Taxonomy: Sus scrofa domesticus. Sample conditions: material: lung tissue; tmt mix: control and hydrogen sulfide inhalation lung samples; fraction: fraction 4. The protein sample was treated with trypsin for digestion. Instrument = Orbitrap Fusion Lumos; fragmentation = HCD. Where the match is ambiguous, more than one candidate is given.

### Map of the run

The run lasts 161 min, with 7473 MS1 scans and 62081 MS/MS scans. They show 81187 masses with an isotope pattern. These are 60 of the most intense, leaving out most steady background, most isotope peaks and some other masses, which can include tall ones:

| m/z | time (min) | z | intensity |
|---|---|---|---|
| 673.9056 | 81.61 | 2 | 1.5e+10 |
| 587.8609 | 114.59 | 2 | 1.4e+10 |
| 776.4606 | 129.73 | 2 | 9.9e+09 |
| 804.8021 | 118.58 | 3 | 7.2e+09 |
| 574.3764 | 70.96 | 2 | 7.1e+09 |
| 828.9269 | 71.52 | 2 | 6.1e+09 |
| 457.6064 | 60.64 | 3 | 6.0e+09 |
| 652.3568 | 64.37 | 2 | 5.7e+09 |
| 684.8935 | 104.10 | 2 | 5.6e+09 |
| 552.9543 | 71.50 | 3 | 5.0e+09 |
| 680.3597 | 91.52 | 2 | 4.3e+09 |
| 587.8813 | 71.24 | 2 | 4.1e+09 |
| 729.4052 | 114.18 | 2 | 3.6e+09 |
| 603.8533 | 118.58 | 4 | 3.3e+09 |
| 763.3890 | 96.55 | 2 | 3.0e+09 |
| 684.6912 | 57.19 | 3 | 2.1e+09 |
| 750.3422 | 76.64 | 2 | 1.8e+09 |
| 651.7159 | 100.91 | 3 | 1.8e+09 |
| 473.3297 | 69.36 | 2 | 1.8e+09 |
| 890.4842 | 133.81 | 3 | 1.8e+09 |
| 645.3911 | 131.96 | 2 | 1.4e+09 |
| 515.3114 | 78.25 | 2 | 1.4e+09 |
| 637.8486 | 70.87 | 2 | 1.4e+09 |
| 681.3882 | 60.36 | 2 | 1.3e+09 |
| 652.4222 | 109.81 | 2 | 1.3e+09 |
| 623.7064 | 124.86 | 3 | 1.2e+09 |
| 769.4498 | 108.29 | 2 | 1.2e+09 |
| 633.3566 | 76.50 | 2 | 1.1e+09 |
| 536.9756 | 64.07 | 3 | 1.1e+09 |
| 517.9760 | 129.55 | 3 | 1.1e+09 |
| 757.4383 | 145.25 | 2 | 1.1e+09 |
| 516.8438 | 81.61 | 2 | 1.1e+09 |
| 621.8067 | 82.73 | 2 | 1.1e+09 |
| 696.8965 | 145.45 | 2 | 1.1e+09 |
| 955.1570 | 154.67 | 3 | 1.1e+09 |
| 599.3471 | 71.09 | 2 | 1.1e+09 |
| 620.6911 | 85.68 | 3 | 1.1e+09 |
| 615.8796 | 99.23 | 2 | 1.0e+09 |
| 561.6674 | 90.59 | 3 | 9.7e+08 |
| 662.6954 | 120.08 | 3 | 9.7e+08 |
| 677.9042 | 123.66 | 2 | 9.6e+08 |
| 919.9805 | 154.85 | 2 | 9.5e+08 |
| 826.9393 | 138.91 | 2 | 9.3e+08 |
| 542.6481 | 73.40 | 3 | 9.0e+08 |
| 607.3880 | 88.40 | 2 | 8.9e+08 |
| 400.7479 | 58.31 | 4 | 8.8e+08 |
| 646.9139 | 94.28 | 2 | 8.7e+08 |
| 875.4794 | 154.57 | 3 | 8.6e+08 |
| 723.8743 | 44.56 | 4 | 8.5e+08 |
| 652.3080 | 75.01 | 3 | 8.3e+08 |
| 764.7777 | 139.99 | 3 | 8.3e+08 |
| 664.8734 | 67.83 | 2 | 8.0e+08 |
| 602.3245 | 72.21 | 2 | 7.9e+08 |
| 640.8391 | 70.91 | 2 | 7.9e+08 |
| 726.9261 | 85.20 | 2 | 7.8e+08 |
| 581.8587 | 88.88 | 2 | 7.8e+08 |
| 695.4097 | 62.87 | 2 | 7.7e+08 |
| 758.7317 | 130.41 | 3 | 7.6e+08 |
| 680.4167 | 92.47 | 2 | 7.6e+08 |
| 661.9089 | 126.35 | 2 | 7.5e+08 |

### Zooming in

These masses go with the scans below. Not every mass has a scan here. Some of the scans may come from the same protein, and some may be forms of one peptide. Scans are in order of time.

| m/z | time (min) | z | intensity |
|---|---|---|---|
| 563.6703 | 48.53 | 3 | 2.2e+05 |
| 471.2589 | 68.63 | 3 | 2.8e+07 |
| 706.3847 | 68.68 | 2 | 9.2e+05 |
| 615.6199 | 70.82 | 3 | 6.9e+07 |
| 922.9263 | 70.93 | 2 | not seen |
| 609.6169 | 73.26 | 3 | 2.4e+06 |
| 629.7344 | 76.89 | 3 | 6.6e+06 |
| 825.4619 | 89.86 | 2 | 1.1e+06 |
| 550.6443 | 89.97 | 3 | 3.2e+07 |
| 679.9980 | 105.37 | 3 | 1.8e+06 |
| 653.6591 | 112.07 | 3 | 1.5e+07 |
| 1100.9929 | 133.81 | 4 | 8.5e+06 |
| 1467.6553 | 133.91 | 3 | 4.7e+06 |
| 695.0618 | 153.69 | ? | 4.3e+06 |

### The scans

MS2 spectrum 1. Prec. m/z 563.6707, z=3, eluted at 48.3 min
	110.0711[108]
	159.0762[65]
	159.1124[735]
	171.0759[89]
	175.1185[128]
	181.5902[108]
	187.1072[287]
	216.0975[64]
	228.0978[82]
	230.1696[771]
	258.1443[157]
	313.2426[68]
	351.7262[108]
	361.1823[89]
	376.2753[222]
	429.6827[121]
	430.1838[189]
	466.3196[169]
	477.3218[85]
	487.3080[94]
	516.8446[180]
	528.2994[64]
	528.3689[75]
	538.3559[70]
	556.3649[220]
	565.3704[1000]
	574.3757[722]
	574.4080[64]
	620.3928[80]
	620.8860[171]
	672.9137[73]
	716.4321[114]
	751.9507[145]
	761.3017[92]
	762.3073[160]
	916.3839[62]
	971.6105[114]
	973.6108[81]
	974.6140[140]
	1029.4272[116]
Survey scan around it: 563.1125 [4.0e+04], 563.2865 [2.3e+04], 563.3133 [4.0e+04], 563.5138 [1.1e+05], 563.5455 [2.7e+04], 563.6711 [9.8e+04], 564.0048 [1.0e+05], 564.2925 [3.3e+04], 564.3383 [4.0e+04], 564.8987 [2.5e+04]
Ranking:
1. SVASSQPTK[TMT6plex]PTK[TMT6plex], confident
Source protein: Zona occludens protein 1 (TJP1, A0A8D0VFE9)
Peak annotations: 159.0762 = AS internal, 159.1124 = a2, 187.1072 = b2, 216.0975 = SQ internal, 230.1696 = whole tag, 258.1443 = b3, 376.2753 = y1, 466.3196 = y4(2+), 477.3218 = y2, 516.8446 = y5(2+), 556.3649 = y3-18, 565.3704 = y6(2+), 574.3757 = y3, 620.3928 = y7-18(2+), 620.8860 = y7-17(2+), 672.9137 = y8(2+), 716.4321 = y9(2+), 751.9507 = y10(2+)

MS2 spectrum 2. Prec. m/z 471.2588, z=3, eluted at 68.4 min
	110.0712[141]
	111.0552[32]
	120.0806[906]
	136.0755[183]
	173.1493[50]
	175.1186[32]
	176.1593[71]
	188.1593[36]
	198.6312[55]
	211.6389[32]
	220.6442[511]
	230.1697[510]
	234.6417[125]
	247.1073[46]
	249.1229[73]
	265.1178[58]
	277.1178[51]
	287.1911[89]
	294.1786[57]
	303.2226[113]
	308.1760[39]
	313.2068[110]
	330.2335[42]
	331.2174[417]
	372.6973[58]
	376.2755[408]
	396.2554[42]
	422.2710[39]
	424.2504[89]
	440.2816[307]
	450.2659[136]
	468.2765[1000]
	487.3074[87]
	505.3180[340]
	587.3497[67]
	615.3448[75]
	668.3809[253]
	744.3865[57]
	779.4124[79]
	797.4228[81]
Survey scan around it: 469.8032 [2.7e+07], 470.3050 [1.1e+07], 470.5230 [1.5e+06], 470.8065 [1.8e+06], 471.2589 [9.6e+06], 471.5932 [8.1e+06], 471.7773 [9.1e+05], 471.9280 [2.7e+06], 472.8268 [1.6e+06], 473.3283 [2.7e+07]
Ranking:
1. [TMT6plex]-THFEYEK[TMT6plex], confident
Source protein: Zona occludens protein 1 (TJP1, A0A8D0VFE9)
Peak annotations: 110.0712 = imm H, 120.0806 = imm F, 136.0755 = imm Y, 230.1697 = whole tag, 234.6417 = b2(2+), 249.1229 = FE-28 internal, 277.1178 = FE internal, 303.2226 = a1, 308.1760 = b3(2+), 331.2174 = b1, 372.6973 = b4(2+), 376.2755 = y1, 440.2816 = a2, 450.2659 = b2-18, 468.2765 = b2, 487.3074 = y2-18, 505.3180 = y2, 587.3497 = a3, 615.3448 = b3, 668.3809 = y3, 744.3865 = b4, 779.4124 = y4-18, 797.4228 = y4

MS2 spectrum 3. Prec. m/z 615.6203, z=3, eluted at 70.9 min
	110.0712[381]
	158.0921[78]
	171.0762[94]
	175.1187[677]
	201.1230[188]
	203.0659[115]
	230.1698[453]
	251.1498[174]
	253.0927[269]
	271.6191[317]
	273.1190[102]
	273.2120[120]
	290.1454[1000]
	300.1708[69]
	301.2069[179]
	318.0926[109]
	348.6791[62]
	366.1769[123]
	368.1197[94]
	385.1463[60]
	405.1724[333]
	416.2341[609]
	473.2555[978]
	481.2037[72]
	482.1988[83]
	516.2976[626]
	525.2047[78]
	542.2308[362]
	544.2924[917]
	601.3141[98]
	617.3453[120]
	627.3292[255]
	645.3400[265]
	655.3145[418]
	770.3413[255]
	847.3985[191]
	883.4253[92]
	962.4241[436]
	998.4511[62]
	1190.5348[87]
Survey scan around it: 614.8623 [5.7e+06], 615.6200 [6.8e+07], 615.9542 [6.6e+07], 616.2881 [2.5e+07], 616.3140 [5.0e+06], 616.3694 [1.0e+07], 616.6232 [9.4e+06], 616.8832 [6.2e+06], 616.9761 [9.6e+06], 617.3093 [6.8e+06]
Ranking:
1. [TMT6plex]-ADGATSDDLDLHDDR, confident
Source protein: Zona occludens protein 1 (TJP1, A0A8D0VFE9)
Peak annotations: 110.0712 = imm H, 158.0921 = y1-17, 175.1187 = y1, 203.0659 = SD internal, 230.1698 = whole tag, 251.1498 = LH internal, 253.0927 = HD internal, 271.6191 = y4(2+), 273.1190 = y2-17, 273.2120 = a1, 290.1454 = y2, 301.2069 = b1, 318.0926 = SDD internal, 366.1769 = DLH internal, 368.1197 = HDD internal, 405.1724 = y3, 416.2341 = b2, 473.2555 = b3, 481.2037 = DLHD internal, 516.2976 = a4, 525.2047 = y4-17, 542.2308 = y4, 544.2924 = b4, 617.3453 = a5, 627.3292 = b5-18, 645.3400 = b5, 655.3145 = y5, 770.3413 = y6, 847.3985 = b7, 883.4253 = y7, 962.4241 = b8, 998.4511 = y8, 1190.5348 = b10

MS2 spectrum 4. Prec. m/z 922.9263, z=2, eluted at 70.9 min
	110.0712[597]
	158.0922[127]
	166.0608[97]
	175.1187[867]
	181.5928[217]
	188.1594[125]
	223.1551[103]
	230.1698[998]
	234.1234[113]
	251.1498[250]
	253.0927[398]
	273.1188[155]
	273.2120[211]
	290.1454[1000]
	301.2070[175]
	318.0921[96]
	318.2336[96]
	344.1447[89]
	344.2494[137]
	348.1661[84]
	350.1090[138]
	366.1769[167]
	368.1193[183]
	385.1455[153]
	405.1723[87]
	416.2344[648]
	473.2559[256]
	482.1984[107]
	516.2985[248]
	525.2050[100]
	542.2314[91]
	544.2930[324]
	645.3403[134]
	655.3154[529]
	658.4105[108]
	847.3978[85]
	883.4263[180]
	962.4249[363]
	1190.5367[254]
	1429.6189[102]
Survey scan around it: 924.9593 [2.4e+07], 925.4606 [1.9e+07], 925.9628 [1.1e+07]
Same neutral mass as scan 3, in a different charge state and at about the same time. Recurring here: that scan's b8, b10, y1, y2, y3, y4, y5 and y7.
Ranking:
1. [TMT6plex]-ADGATSDDLDLHDDR, confident
Source protein: Zona occludens protein 1 (TJP1, A0A8D0VFE9)
Peak annotations: 110.0712 = imm H, 158.0922 = y1-17, 175.1187 = y1, 223.1551 = LH-28 internal, 230.1698 = whole tag, 251.1498 = LH internal, 253.0927 = HD internal, 273.1188 = y2-17, 273.2120 = a1, 290.1454 = y2, 301.2070 = b1, 318.0921 = SDD internal, 344.1447 = DDL internal, 366.1769 = DLH internal, 368.1193 = HDD internal, 405.1723 = y3, 416.2344 = b2, 473.2559 = b3, 516.2985 = a4, 525.2050 = y4-17, 542.2314 = y4, 544.2930 = b4, 645.3403 = b5, 655.3154 = y5, 847.3978 = b7, 883.4263 = y7, 962.4249 = b8, 1190.5367 = b10, 1429.6189 = y13

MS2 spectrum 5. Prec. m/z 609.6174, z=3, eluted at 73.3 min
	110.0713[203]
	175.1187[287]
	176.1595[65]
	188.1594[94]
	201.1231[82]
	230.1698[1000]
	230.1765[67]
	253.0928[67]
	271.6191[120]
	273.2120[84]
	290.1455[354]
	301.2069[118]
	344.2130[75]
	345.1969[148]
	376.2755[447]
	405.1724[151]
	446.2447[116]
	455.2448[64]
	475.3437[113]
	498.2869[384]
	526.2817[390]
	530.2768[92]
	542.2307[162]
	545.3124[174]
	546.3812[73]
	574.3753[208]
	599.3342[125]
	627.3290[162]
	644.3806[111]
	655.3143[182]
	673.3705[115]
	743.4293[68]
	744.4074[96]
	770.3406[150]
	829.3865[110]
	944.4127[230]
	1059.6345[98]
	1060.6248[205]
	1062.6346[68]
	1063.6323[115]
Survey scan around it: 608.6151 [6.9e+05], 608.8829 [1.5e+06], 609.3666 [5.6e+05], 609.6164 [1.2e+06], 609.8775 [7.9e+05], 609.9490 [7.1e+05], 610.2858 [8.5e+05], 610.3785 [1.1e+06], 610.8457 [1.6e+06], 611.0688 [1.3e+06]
Compared with scan 4, the neutral mass is about 18.01 Da lighter. The peaks in common include that scan's b1, y1, y2, y3, y4 and y5. Shifted by that mass: that scan's b3 to 455.2448, b4 to 526.2817, b5 to 627.3290, b7 to 829.3865, b8 to 944.4127.
Ranking:
1. [TMT6plex]-AD[Dehydrated]GATSDDLDLHDDR, fairly confident
Source protein: Zona occludens protein 1 (TJP1, A0A8D0VFE9)
Peak annotations: 110.0713 = imm H, 175.1187 = y1, 230.1698 = whole tag, 271.6191 = y4(2+), 273.2120 = a1, 290.1455 = y2, 301.2069 = b1, 405.1724 = y3, 455.2448 = b3, 498.2869 = a4, 526.2817 = b4, 542.2307 = y4, 599.3342 = a5, 627.3290 = b5, 655.3143 = y5, 770.3406 = y6, 829.3865 = b7, 944.4127 = b8

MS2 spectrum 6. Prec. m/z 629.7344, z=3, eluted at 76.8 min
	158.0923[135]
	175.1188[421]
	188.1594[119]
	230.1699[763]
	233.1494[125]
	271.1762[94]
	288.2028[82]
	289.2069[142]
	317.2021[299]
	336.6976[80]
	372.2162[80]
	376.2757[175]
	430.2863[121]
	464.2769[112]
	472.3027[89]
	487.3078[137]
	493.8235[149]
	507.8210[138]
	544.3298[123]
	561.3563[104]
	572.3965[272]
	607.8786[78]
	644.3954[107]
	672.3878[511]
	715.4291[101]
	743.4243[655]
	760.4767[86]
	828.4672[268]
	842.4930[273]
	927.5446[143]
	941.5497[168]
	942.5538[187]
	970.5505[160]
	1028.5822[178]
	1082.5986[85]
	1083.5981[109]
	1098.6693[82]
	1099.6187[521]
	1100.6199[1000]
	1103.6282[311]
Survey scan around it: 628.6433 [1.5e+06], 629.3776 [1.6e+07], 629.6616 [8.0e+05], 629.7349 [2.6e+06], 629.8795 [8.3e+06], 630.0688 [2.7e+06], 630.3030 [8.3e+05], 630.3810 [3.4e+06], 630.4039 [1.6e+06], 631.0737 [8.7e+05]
Ranking:
1. [TMT6plex]-TTK[TMT6plex]PGAISTPVK[TMT6plex], fairly confident
Source protein: Zona occludens protein 1 (TJP1, A0A8D0VFE9)
Peak annotations: 230.1699 = whole tag, 376.2757 = y1, 472.3027 = b5(2+), 507.8210 = b6(2+), 572.3965 = y3, 607.8786 = b8(2+), 760.4767 = y5, 1098.6693 = y9

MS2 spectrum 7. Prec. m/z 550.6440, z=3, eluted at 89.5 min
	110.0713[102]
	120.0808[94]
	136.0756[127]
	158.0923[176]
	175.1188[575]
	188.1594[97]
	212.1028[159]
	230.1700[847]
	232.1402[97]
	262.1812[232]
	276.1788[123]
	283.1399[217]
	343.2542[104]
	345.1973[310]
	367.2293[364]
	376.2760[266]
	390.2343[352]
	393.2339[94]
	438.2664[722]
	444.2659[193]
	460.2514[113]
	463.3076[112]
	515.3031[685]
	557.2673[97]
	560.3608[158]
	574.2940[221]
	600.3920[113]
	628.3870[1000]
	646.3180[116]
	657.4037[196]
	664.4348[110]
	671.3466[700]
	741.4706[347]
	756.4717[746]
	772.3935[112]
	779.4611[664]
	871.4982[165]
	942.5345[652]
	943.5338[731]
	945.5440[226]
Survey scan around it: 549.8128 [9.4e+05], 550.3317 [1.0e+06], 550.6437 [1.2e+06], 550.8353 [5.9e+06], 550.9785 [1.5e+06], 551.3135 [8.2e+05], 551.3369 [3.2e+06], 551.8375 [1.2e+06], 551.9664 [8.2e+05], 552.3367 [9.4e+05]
Ranking:
1. [TMT6plex]-HALLDVTPNAVDR, confident
Source protein: Zona occludens protein 1 (TJP1, A0A8D0VFE9)
Peak annotations: 110.0713 = imm H, 158.0923 = y1-17, 175.1188 = y1, 230.1700 = whole tag, 276.1788 = b3(2+), 283.1399 = PNA internal, 367.2293 = b1, 390.2343 = b5(2+), 438.2664 = b2, 460.2514 = y4, 557.2673 = y5-17, 574.2940 = y5, 664.4348 = b4, 671.3466 = y6, 772.3935 = y7, 779.4611 = b5
Likely also present: [TMT6plex]-DVALLQGR/2 at m/z 550.83, with 232.1402 = y2, 444.2659 = b2, 515.3031 = b3, 628.3870 = b4, 657.4037 = y6, 741.4706 = b5, 756.4717 = y7

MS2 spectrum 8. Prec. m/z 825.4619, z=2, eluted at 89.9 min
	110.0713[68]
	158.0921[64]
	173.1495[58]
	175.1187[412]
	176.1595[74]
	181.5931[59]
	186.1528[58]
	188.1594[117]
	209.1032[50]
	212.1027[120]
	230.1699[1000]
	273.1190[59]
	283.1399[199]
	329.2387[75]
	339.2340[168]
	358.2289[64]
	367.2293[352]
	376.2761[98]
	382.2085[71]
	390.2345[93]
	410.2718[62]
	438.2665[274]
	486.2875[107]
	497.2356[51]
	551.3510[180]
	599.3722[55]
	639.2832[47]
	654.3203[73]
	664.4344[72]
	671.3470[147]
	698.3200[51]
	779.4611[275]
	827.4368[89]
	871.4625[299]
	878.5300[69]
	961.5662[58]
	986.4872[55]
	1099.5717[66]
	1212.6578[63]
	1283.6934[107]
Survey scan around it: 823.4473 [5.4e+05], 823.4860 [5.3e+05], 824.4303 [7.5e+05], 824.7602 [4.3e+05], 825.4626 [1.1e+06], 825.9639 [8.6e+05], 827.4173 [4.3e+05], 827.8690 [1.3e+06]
The same neutral mass as scan 7, in a different charge state and at about the same time. The peaks in common include scan 7's b1, b2, b4, b5, y1 and y6.
Ranking:
1. [TMT6plex]-HALLDVTPNAVDR, confident
Source protein: Zona occludens protein 1 (TJP1, A0A8D0VFE9)
Peak annotations: 110.0713 = imm H, 158.0921 = y1-17, 175.1187 = y1, 212.1027 = PN internal, 230.1699 = whole tag, 273.1190 = y2-17, 283.1399 = PNA internal, 339.2340 = a1, 367.2293 = b1, 382.2085 = PNAV internal, 410.2718 = a2, 438.2665 = b2, 497.2356 = PNAVD internal, 551.3510 = b3, 654.3203 = y6-17, 664.4344 = b4, 671.3470 = y6, 779.4611 = b5, 871.4625 = y8, 878.5300 = b6, 961.5662 = b7-18, 986.4872 = y9, 1099.5717 = y10, 1212.6578 = y11, 1283.6934 = y12

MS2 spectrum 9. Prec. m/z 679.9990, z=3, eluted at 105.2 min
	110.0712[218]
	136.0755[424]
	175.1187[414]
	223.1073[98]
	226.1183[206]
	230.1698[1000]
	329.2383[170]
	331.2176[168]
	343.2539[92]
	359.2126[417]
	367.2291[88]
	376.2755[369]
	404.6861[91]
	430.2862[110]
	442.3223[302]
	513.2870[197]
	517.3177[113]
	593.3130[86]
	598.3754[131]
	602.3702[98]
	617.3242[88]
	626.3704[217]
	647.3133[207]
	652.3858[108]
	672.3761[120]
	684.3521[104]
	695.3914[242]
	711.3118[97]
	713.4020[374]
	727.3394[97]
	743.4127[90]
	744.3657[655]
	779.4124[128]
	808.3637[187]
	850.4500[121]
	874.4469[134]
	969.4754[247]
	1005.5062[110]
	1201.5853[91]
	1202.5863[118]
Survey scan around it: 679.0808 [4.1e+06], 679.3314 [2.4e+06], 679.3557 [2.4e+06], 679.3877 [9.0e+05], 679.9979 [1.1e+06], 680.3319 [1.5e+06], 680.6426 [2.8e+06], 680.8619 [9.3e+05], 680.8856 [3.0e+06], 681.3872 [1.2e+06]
Ranking:
1. [TMT6plex]-EPGLSYEPQPPYM[Oxidation]ER, confident
Source protein: Zona occludens protein 1 (TJP1, A0A8D0VFE9)
Peak annotations: 136.0755 = imm Y, 175.1187 = y1, 230.1698 = whole tag, 331.2176 = a1, 359.2126 = b1, 404.6861 = y6(2+), 513.2870 = b3, 598.3754 = a4, 626.3704 = b4, 647.3133 = y5-64, 695.3914 = b5-18, 711.3118 = y5, 713.4020 = b5, 744.3657 = y6-64, 808.3637 = y6, 969.4754 = y8-64, 1005.5062 = b7

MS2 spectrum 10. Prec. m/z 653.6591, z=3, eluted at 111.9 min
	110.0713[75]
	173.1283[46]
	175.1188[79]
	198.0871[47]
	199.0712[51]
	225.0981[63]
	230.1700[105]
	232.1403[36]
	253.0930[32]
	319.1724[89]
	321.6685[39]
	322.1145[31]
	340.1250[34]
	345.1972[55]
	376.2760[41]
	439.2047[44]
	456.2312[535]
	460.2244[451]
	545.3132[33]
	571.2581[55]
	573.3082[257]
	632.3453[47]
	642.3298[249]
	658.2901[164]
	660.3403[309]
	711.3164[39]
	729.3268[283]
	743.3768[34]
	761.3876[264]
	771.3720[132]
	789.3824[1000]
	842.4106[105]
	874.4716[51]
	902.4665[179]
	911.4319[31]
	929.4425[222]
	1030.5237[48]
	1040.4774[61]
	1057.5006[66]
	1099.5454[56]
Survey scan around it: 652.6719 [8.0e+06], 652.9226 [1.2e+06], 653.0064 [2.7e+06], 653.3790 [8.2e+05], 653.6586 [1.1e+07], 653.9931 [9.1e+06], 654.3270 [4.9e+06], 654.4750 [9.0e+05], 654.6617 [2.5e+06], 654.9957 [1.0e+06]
Ranking:
1. [TMT6plex]-DDISEIQSLASDHSGR, confident
Source protein: Zona occludens protein 1 (TJP1, A0A8D0VFE9)
Peak annotations: 110.0713 = imm H, 175.1188 = y1, 225.0981 = HS internal, 230.1700 = whole tag, 232.1403 = y2, 253.0930 = DH internal, 319.1724 = y3, 322.1145 = SDH-18 internal, 340.1250 = SDH internal, 345.1972 = b1, 439.2047 = y4-17, 456.2312 = y4, 460.2244 = b2, 545.3132 = a3, 571.2581 = y5, 573.3082 = b3, 632.3453 = a4, 642.3298 = b4-18, 658.2901 = y6, 660.3403 = b4, 711.3164 = y7-18, 729.3268 = y7, 761.3876 = a5, 771.3720 = b5-18, 789.3824 = b5, 842.4106 = y8, 874.4716 = a6, 902.4665 = b6, 911.4319 = y9-18, 929.4425 = y9, 1030.5237 = b7, 1040.4774 = y10-17, 1057.5006 = y10, 1099.5454 = b8-18

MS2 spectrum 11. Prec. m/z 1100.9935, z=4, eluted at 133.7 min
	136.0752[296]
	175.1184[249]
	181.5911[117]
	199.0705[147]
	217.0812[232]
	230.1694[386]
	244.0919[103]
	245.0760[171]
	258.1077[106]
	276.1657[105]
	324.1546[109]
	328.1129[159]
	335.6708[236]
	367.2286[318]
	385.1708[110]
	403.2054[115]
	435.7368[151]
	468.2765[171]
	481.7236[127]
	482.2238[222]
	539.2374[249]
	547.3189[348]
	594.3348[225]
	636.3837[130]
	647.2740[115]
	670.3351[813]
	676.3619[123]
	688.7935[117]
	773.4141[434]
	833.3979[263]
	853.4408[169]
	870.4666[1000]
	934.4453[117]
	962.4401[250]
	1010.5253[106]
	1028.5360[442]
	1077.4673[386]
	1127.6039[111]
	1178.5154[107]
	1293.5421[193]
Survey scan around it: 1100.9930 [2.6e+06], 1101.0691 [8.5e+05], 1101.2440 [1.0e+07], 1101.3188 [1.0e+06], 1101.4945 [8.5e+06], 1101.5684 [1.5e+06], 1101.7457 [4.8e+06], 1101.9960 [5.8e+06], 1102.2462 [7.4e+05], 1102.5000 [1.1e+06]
Ranking:
1. [TMT6plex]-HTSDYEDTDTEGGAYTDQELDETLNDEVGTPPESAITR, fairly confident
Source protein: Zona occludens protein 1 (TJP1, A0A8D0VFE9)
Peak annotations: 136.0752 = imm Y, 175.1184 = y1, 199.0705 = DT-18 internal, 217.0812 = DT internal, 230.1694 = whole tag, 244.0919 = DQ internal, 245.0760 = ED internal, 258.1077 = QE internal, 276.1657 = y2, 324.1546 = PPE internal, 335.6708 = b4(2+), 367.2286 = b1, 385.1708 = PESA internal, 435.7368 = y8(2+), 468.2765 = b2, 481.7236 = b6(2+), 482.2238 = PPESA internal, 539.2374 = b7(2+), 547.3189 = y5, 647.2740 = b9(2+), 670.3351 = b4, 676.3619 = y6, 688.7935 = b10-18(2+), 773.4141 = y7, 833.3979 = b5, 853.4408 = y8-17, 870.4666 = y8, 934.4453 = a6, 962.4401 = b6, 1010.5253 = y10-18, 1028.5360 = y10, 1077.4673 = b7, 1127.6039 = y11, 1178.5154 = b8, 1293.5421 = b9

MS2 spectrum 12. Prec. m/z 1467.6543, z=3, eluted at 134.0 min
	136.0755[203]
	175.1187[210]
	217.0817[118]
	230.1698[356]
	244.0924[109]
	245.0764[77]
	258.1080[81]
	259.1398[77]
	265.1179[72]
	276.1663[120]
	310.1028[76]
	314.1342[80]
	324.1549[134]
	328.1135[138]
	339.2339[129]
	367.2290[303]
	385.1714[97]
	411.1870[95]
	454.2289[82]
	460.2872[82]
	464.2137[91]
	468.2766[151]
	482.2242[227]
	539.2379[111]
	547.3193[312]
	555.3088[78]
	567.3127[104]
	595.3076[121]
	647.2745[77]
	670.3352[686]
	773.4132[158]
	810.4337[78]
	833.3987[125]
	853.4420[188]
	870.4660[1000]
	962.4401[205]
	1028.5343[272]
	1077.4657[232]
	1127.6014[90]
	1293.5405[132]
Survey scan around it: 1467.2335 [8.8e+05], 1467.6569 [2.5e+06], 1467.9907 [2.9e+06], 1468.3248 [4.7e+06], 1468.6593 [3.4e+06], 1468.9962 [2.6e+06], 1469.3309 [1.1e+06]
The same neutral mass as scan 11, in a different charge state and at about the same time. Recurring here: that scan's b9(2+), y1, y2, y5, y7, y8, y10 and y11.
Ranking:
1. [TMT6plex]-HTSDYEDTDTEGGAYTDQELDETLNDEVGTPPESAITR, fairly confident
Source protein: Zona occludens protein 1 (TJP1, A0A8D0VFE9)
Peak annotations: 136.0755 = imm Y, 175.1187 = y1, 217.0817 = DT internal, 230.1698 = whole tag, 244.0924 = DQ internal, 245.0764 = ED internal, 258.1080 = QE internal, 259.1398 = y2-17, 265.1179 = YT internal, 276.1663 = y2, 314.1342 = PES internal, 324.1549 = PPE internal, 339.2339 = a1, 367.2290 = b1, 385.1714 = PESA internal, 411.1870 = PPES internal, 460.2872 = y4, 468.2766 = b2, 482.2242 = PPESA internal, 539.2379 = b7(2+), 547.3193 = y5, 555.3088 = b3, 595.3076 = PPESAI internal, 647.2745 = b9(2+), 670.3352 = b4, 773.4132 = y7, 833.3987 = b5, 853.4420 = y8-17, 870.4660 = y8, 962.4401 = b6, 1028.5343 = y10, 1077.4657 = b7, 1127.6014 = y11, 1293.5405 = b9

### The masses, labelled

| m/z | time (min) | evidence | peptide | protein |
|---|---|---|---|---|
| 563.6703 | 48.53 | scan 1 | SVASSQPTK[TMT6plex]PTK[TMT6plex] | TJP1 |
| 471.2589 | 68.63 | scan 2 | [TMT6plex]-THFEYEK[TMT6plex] | TJP1 |
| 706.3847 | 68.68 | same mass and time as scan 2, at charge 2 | [TMT6plex]-THFEYEK[TMT6plex] | TJP1 |
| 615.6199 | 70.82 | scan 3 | [TMT6plex]-ADGATSDDLDLHDDR | TJP1 |
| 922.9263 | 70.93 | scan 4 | [TMT6plex]-ADGATSDDLDLHDDR | TJP1 |
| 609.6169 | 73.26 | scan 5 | [TMT6plex]-AD[Dehydrated]GATSDDLDLHDDR | TJP1 |
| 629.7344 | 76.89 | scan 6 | [TMT6plex]-TTK[TMT6plex]PGAISTPVK[TMT6plex] | TJP1 |
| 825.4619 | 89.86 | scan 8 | [TMT6plex]-HALLDVTPNAVDR | TJP1 |
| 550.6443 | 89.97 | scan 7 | [TMT6plex]-HALLDVTPNAVDR | TJP1 |
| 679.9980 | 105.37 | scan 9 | [TMT6plex]-EPGLSYEPQPPYM[Oxidation]ER | TJP1 |
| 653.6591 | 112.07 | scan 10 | [TMT6plex]-DDISEIQSLASDHSGR | TJP1 |
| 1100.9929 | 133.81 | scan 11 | [TMT6plex]-HTSDYEDTDTEGGAYTDQELDETLNDEVGTPPESAITR | TJP1 |
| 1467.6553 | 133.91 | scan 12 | [TMT6plex]-HTSDYEDTDTEGGAYTDQELDETLNDEVGTPPESAITR | TJP1 |
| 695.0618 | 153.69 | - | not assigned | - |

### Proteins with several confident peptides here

- Scans 1, 2, 3, 4, 5, 6, 7, 8, 9, 10, 11 and 12: 8 peptides of Zona occludens protein 1 (TJP1, A0A8D0VFE9). These scans cover residues 268-279, 380-395, 439-450, 616-622, 796-808, 898-912, 932-969 and 1127-1141 of its 1862 residues.